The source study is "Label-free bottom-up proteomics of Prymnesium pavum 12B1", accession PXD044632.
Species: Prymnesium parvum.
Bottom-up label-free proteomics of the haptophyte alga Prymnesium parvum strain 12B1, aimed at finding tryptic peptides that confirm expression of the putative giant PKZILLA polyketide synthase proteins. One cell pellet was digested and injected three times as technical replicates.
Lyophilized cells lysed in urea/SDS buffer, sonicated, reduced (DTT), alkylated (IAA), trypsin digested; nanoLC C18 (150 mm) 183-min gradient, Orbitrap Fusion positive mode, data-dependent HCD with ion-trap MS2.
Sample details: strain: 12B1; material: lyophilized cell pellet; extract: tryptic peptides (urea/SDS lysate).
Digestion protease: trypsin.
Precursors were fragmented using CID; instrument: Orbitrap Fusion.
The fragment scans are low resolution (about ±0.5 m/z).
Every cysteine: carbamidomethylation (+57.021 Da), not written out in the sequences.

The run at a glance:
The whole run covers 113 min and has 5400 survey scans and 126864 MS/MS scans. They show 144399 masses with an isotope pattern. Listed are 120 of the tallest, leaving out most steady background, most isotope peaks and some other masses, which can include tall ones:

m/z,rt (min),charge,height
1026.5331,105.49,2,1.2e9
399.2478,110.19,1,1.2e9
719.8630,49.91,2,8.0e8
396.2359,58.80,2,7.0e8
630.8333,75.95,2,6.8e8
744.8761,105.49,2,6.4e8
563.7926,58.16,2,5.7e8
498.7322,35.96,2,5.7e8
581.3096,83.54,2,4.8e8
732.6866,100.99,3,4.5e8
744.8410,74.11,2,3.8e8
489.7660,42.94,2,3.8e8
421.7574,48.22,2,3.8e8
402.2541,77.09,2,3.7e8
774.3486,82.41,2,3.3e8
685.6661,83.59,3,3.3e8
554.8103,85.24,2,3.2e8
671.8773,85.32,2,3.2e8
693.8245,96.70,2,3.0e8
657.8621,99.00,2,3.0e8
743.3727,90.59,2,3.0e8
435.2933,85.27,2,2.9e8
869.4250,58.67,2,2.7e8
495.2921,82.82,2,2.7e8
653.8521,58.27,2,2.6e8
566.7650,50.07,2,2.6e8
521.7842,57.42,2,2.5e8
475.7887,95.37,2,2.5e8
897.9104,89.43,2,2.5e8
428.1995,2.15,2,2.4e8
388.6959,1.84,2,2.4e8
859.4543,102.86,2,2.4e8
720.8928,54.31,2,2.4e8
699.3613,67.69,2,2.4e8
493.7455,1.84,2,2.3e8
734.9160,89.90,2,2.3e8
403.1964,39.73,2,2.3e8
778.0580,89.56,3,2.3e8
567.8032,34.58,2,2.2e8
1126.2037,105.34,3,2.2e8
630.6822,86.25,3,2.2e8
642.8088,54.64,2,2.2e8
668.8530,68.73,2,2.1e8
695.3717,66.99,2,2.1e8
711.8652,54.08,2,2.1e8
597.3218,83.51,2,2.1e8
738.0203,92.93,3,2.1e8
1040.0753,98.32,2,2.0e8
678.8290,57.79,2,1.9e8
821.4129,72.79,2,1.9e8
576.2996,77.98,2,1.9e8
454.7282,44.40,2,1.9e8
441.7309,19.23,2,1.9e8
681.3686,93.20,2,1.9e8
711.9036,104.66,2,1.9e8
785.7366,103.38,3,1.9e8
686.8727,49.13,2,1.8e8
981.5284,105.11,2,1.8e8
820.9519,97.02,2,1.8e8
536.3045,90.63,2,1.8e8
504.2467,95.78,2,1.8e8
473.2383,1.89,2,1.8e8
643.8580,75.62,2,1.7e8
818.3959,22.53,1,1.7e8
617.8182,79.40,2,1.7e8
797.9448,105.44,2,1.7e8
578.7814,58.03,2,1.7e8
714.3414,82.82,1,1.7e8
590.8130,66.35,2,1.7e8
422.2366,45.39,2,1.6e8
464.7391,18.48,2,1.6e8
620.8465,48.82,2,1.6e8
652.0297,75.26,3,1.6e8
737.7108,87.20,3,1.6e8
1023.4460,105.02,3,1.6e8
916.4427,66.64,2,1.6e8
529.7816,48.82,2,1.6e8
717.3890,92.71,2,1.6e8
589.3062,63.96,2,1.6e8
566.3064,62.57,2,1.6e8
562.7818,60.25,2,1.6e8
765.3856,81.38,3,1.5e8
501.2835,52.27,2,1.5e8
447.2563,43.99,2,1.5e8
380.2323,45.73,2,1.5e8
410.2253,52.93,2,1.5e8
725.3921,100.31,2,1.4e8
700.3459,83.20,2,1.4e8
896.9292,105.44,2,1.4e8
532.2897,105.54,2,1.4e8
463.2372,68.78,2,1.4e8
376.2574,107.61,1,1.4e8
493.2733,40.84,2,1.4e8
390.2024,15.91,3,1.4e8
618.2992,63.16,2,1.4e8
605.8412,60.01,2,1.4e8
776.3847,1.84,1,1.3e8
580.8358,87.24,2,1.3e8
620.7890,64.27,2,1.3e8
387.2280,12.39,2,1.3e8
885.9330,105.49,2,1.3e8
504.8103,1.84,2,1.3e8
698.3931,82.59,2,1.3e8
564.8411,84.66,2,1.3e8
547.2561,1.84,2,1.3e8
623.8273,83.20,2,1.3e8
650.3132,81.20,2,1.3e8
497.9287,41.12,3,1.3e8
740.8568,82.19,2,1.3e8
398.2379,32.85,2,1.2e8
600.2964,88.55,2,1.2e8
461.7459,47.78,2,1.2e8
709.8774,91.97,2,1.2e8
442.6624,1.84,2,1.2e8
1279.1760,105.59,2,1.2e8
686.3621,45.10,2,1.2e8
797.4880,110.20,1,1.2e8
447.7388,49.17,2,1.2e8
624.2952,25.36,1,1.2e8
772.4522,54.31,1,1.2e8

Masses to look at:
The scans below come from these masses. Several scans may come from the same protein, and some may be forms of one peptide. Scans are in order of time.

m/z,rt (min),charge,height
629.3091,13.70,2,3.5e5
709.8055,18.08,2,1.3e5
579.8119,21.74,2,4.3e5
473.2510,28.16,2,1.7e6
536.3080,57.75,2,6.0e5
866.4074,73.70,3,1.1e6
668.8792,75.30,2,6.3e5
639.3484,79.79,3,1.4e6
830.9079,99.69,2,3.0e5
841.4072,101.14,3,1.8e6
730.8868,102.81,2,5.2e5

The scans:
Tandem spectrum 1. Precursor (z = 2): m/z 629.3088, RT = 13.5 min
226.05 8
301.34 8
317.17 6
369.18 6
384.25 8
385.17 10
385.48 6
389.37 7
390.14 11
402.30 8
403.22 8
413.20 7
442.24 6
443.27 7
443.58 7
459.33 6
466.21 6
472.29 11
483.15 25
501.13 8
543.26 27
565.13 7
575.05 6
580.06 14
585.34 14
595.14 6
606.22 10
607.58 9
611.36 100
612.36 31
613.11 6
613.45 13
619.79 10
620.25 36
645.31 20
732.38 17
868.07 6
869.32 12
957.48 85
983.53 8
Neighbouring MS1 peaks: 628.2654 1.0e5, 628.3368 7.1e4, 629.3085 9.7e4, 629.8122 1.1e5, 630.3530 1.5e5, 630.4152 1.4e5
Fragment assignments: y3+ +QSR = 390.14, y6+ +PGT = 645.31, y7+ +S = 732.38, y9+ +PQ = 957.48, y10++ +Q = 543.26, b3+ +TAQ = 301.34, b6+ +PQS = 613.11, a6+ = 585.34, parent-H2O++ = 620.25
Call: TAQPQSPGTQSR [highly likely]

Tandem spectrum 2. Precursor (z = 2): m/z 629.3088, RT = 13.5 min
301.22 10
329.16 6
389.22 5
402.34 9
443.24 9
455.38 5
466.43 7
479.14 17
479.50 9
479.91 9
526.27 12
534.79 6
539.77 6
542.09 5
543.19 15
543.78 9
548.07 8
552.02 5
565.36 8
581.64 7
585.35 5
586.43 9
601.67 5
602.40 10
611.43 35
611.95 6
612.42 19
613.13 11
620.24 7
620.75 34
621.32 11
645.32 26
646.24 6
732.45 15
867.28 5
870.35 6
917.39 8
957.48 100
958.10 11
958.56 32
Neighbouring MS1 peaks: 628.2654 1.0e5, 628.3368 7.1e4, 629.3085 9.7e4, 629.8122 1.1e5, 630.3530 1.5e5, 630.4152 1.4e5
The same precursor as scan 1 and at about the same time. Shared peaks include that scan's b3+, b6+, y6+, y7+, y9+ and y10++.
Fragment assignments: y5+ = 548.07, y6+ +P = 645.32, y7+ +S = 732.45, y9+ +PQ = 957.48, y9++ = 479.14, y10++ +Q = 543.19, b3+ +TAQ = 301.22, b5+ +PQ = 526.27, b6+ +S = 613.13, a6+ = 585.35, parent-H2O++ = 620.75, y6+ M+1 = 646.24
Call: TAQPQSPGTQSR [highly likely]

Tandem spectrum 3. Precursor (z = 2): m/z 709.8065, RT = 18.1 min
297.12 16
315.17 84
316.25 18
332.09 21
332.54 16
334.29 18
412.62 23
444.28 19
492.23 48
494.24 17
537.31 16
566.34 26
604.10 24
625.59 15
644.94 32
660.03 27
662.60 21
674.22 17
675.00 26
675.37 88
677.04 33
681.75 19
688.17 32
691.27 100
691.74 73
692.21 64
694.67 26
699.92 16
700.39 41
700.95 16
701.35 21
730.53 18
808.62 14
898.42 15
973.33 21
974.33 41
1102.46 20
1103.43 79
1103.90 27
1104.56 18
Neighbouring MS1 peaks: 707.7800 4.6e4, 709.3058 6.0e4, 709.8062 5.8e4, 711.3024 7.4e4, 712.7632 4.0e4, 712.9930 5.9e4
Fragment assignments: y3+ +PAK = 315.17, y4+ +E = 444.28, y10+ = 973.33, y11+ +E = 1102.46, b7+ = 688.17, b10+ +SQA = 974.33, b11+ +E = 1103.43, y3-H2O+ = 297.12, y9-H2O+ = 898.42, parent-H2O++ = 700.39
Call: DAEEGGESQAEPAK picked at isotope +1 [more likely than not]

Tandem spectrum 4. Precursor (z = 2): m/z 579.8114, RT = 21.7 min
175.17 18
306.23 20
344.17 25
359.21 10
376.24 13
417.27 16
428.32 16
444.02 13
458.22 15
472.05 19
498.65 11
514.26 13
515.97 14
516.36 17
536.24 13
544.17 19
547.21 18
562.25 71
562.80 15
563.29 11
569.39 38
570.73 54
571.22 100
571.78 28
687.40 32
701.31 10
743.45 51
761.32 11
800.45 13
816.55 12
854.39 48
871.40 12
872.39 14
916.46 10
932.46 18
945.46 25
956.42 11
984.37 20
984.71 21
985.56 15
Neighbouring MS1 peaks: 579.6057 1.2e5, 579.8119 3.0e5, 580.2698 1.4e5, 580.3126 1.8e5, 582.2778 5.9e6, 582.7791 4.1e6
Fragment assignments: y1+ +R = 175.17, y3+ +AI = 359.21, y4+ +V = 458.22, y6+ +TQ = 687.40, y6++ = 344.17, y7+ +E = 816.55, y8+ +E = 945.46, b4+ = 472.05, b6+ +TQ = 701.31, b7+ +V = 800.45, b8+ +A = 871.40, b9+ +I = 984.37, b8-NH3+ = 854.39, parent-H2O++ = 571.22
Call: GREETQVAIR [almost certain]

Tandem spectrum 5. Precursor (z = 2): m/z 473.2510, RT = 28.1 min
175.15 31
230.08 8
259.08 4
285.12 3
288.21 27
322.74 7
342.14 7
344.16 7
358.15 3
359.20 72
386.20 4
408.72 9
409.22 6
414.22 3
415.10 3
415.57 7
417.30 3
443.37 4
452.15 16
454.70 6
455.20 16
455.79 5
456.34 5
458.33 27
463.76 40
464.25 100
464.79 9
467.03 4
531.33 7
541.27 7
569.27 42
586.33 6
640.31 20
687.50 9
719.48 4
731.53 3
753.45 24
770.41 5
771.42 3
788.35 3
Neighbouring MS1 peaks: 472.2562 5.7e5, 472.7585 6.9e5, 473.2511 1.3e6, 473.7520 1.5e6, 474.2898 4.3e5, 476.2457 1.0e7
Against scan 4, the neutral mass is about 213.12 Da lighter. Shared peaks include scan 4's y1+, y3+, y4+ and y6+. Shifted by that mass: scan 4's b4+ to 259.08 (b2+ here), b9+ to 771.42 (b7+ here).
Fragment assignments: y1+ +R = 175.15, y2+ +I = 288.21, y3+ +A = 359.20, y4+ +V = 458.33, y5+ +Q = 586.33, y6+ +T = 687.50, y7++ +E = 408.72, b2+ +EE = 259.08, b7+ = 771.42, b3-H2O+ = 342.14, b5-H2O+ = 569.27, b6-H2O+ = 640.31, b7-H2O+ = 753.45, parent-H2O++ = 464.25
Call: EETQVAIR [almost certain]

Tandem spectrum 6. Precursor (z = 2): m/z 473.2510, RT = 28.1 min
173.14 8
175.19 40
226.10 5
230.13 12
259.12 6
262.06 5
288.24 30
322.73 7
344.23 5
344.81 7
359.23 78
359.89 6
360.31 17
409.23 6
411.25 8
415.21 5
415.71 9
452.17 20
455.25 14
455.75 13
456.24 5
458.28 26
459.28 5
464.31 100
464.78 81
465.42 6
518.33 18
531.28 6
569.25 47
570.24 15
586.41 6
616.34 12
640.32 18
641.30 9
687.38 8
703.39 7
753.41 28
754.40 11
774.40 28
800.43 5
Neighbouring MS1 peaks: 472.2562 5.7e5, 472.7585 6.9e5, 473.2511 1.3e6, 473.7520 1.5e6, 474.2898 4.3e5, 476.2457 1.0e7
Same precursor as scan 5 and at about the same time. Shared peaks include that scan's b2+, y1+, y2+, y3+, y4+, y5+ and y6+.
Fragment assignments: y1+ +R = 175.19, y2+ +I = 288.24, y3+ +A = 359.23, y4+ +V = 458.28, y4++ = 230.13, y5+ +Q = 586.41, y6+ +T = 687.38, y6++ = 344.23, b2+ +EE = 259.12, b5-H2O+ = 569.25, b6-H2O+ = 640.32, b7-H2O+ = 753.41, parent-H2O++ = 464.31, y4+ M+1 = 459.28
Call: EETQVAIR [almost certain]

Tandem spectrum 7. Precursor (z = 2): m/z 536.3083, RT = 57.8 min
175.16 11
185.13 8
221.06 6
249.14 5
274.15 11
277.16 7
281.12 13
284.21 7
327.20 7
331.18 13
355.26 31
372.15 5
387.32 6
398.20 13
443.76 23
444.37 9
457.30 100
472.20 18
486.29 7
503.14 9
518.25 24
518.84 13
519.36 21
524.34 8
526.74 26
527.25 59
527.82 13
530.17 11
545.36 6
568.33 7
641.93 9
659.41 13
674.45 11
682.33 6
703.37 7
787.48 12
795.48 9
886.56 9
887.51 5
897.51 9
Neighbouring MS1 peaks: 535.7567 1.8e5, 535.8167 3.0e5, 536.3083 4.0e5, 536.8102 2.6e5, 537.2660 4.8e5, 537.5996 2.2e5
Fragment assignments: y1+ +R = 175.16, y2+ +V = 274.15, y3+ +L = 387.32, y6+ +SSL = 674.45, y9++ +PAA = 457.30, b4+ = 327.20, b5+ +A = 398.20, b10+ = 897.51, parent-H2O++ = 527.25
Call: ASPAASSLLVR [almost certain]

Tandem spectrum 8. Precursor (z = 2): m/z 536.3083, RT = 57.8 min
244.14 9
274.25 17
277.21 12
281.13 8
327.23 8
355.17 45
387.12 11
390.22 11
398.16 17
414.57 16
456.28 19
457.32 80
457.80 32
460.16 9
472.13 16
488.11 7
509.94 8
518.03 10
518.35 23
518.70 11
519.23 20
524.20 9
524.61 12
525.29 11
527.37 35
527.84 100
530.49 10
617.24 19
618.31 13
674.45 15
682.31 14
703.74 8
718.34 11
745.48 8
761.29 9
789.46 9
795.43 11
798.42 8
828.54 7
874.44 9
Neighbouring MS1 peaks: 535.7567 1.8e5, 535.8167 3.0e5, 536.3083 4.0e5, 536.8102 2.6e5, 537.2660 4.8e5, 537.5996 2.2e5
Same precursor as scan 7 and at about the same time. The peaks in common include scan 7's b4+, b5+, y2+, y3+, y6+ and y9++.
Fragment assignments: y2+ +VR = 274.25, y3+ +L = 387.12, y6+ +SSL = 674.45, y7+ +A = 745.48, y9++ +PA = 457.32, b4+ = 327.23, b5+ +A = 398.16, b9+ = 798.42, parent-H2O++ = 527.37
Call: ASPAASSLLVR [almost certain]

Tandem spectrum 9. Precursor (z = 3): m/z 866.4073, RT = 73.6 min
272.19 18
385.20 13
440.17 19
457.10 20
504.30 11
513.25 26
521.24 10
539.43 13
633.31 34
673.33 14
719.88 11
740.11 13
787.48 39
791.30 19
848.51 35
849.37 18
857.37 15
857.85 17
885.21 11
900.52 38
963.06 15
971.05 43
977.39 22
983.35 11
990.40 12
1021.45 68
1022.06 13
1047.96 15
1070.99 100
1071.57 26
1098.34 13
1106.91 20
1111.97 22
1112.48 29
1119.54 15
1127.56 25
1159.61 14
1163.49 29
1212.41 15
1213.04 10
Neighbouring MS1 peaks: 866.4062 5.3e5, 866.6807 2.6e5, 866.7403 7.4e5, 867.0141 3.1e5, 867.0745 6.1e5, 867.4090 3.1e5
Fragment assignments: y2+ +PR = 272.19, y3+ +L = 385.20, y5+ +GA = 513.25, y6+ +C = 673.33, y7+ +N = 787.48, y8+ +I = 900.52, y10+ +CV = 1159.61, y15++ = 885.21, y17++ +GD = 971.05, y18++ +T = 1021.45, y19++ +V = 1070.99, y20++ +I = 1127.56, y22++ +GN = 1213.04, b5+ = 457.10, b14++ = 719.88, b18++ = 963.06, b21++ +CGA = 1106.91, b22++ +L = 1163.49, b23++ +P = 1212.41, b5-NH3+ = 440.17
Call: TAGNIVTGDDHQTQCVINCGALPR [almost certain]

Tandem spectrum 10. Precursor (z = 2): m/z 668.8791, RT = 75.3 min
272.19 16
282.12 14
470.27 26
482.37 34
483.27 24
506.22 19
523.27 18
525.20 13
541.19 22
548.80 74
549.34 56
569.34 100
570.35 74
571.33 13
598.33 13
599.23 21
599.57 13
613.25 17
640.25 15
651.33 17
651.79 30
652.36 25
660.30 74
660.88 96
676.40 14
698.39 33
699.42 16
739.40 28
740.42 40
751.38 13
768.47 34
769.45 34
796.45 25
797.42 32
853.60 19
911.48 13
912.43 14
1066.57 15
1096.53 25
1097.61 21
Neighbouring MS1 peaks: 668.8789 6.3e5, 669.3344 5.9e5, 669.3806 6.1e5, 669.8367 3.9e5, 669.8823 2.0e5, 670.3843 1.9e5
Fragment assignments: y4+ = 482.37, y5+ +S = 569.34, y7+ +AV = 739.40, b6+ = 598.33, b8+ +AV = 768.47, b3-H2O+ = 282.12, b7-NH3+ = 652.36, b8-NH3+ = 751.38, y2+ or a3+ = 272.19, b7-H2O+ or y6-NH3+ = 651.33, parent-H2O++ = 660.30
Call: LADGQLAVSPLPR [highly likely]

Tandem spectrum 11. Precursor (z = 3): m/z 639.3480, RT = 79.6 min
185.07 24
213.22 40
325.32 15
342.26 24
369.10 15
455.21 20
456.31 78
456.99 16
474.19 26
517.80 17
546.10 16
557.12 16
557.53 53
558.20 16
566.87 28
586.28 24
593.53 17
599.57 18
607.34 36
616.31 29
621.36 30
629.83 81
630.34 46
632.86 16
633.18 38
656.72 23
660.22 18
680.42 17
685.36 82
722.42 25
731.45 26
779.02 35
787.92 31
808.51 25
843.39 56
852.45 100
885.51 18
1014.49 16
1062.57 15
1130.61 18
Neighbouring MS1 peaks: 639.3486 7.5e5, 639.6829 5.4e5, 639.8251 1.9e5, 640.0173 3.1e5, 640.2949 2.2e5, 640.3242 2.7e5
Fragment assignments: y4+ = 456.31, y5+ +T = 557.53, y6+ +Q = 685.36, y15++ = 787.92, y16++ +E = 852.45, b2+ +IV = 213.22, b3+ +E = 342.26, b4+ +L = 455.21, b5+ +M = 586.28, b11++ = 566.87, b12++ +V = 616.31, b13++ +Q = 680.42, b12-H2O++ = 607.34, a2+ = 185.07
Call: IVELMGHPPASVQTPALR [almost certain]

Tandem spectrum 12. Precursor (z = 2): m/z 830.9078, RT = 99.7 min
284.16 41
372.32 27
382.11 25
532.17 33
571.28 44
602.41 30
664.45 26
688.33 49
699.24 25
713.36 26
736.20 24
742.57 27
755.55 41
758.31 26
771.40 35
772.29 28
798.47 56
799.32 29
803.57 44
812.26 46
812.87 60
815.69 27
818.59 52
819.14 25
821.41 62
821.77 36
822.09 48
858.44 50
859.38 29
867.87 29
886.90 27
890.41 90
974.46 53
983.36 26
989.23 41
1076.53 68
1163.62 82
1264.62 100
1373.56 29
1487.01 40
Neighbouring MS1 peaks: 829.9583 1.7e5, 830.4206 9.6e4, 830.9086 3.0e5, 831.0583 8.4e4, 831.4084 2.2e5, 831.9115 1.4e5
Fragment assignments: y6+ = 688.33, y7+ +D = 803.57, y8+ +S = 890.41, y9+ +W = 1076.53, y10+ +S = 1163.62, y11+ +T = 1264.62, b3+ +PAD = 284.16, b7+ = 771.40, b8+ +S = 858.44, b13+ = 1373.56, parent-H2O++ = 821.41, b8+ M+1 = 859.38
Call: PADLTSWSDSEALLR [almost certain]

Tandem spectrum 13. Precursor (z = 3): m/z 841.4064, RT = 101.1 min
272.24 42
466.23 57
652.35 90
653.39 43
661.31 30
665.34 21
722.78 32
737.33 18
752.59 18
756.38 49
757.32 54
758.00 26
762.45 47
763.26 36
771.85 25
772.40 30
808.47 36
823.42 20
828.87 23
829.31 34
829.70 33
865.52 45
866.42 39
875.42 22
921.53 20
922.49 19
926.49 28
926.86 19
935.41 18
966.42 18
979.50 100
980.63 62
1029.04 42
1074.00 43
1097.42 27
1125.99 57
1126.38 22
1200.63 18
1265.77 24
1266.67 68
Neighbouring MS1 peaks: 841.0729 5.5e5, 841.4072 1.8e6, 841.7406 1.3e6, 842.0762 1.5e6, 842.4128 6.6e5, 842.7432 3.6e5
Fragment assignments: y2+ +PR = 272.24, y5+ +CND = 661.31, y6+ +T = 762.45, y7+ +L = 875.42, y12++ = 737.33, y16++ = 966.42, y18++ +SQ = 1074.00, b7+ = 808.47, b8+ +I = 921.53, b19++ = 1125.99
Call: YLVSQGCIKPLCDLLTCNDPR [highly likely]

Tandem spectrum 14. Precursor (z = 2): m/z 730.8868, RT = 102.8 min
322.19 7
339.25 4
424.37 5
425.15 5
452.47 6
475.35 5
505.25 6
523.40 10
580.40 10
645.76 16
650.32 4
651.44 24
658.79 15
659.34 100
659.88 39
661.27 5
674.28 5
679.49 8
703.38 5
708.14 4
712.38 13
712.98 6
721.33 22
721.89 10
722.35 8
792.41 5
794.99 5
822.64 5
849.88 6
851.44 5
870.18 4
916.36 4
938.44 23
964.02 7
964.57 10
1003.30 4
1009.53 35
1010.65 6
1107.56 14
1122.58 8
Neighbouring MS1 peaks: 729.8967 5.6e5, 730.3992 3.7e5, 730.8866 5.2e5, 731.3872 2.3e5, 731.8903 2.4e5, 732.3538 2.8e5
Fragment assignments: y2+ +FR = 322.19, y4+ +EE = 580.40, y5+ +A = 651.44, y7+ +SL = 851.44, y8+ +S = 938.44, y9+ +A = 1009.53, y10+ +L = 1122.58, y12++ +PA = 645.76, b4+ = 339.25, b5+ +L = 452.47, b6+ +A = 523.40, b8-H2O+ = 679.49, b9-H2O+ = 792.41, a5+ = 424.37, parent-H2O++ = 721.89
Call: LGPALASSLAEEFR [almost certain]

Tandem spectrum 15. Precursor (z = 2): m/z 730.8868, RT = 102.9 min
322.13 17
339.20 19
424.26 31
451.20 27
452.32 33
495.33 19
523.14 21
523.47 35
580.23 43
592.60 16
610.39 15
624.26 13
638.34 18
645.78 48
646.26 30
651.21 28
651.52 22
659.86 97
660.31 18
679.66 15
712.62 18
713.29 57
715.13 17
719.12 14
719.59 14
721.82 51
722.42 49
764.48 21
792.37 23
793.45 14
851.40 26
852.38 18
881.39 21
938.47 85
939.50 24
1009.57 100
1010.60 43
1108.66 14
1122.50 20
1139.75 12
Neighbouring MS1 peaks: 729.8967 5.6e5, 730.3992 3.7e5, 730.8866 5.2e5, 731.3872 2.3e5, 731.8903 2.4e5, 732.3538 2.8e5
The same precursor as scan 14 and at about the same time. The peaks in common include scan 14's y2+, y4+, y5+, y7+, y8+, y9+, y10+ and y12++.
Fragment assignments: y2+ +FR = 322.13, y3+ +E = 451.20, y4+ +E = 580.23, y5+ +A = 651.21, y6+ +L = 764.48, y7+ +S = 851.40, y8+ +S = 938.47, y9+ +A = 1009.57, y10+ +L = 1122.50, y12++ +PA = 645.78, b4+ = 339.20, b5+ +L = 452.32, b6+ +A = 523.47, b7+ +S = 610.39, b10+ +SLA = 881.39, b12+ +EE = 1139.75, b9-H2O+ = 792.37, a5+ = 424.26, a6+ = 495.33, parent-H2O++ = 721.82, b9-H2O+ M+1 = 793.45, y7+ M+1 = 852.38, y8+ M+1 = 939.50
Call: LGPALASSLAEEFR [almost certain]

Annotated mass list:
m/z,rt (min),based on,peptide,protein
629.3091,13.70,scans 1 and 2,TAQPQSPGTQSR,Nucleoporin Nup133/Nup155-like C-terminal domain-containing protein (A0AB34IGI5)
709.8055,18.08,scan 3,DAEEGGESQAEPAK picked at isotope +1 (uncertain),"RPGRIP1 C-terminal domain-containing protein (A0AB34JSK3), if the peptide is right"
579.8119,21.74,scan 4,GREETQVAIR,Importin subunit alpha (A0AB34JKX6)
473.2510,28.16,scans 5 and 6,EETQVAIR,Importin subunit alpha (A0AB34JKX6)
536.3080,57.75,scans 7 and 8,ASPAASSLLVR,Nucleoporin Nup133/Nup155-like C-terminal domain-containing protein (A0AB34IGI5)
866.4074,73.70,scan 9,TAGNIVTGDDHQTQCVINCGALPR,Importin subunit alpha (A0AB34JKX6)
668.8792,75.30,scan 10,LADGQLAVSPLPR,Nucleoporin Nup133/Nup155-like C-terminal domain-containing protein (A0AB34IGI5)
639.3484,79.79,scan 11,IVELMGHPPASVQTPALR,Importin subunit alpha (A0AB34JKX6)
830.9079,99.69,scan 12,PADLTSWSDSEALLR,Nucleoporin Nup133/Nup155-like C-terminal domain-containing protein (A0AB34IGI5)
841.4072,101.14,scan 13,YLVSQGCIKPLCDLLTCNDPR,Importin subunit alpha (A0AB34JKX6)
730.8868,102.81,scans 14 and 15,LGPALASSLAEEFR,Nucleoporin Nup133/Nup155-like C-terminal domain-containing protein (A0AB34IGI5)

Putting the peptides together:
- Scans 1, 2, 7, 8, 10, 12, 14 and 15: 5 peptides of Nucleoporin Nup133/Nup155-like C-terminal domain-containing protein (AB1Y20_013776, A0AB34IGI5). These scans cover residues 18-29, 202-214, 574-584, 689-703 and 789-802 of its 1220 residues.
- Scans 4, 5, 6, 9, 11 and 13: 5 peptides of Importin subunit alpha (AB1Y20_021029, A0AB34JKX6). These scans cover residues 26-35, 292-333 and 409-429 of its 530 residues.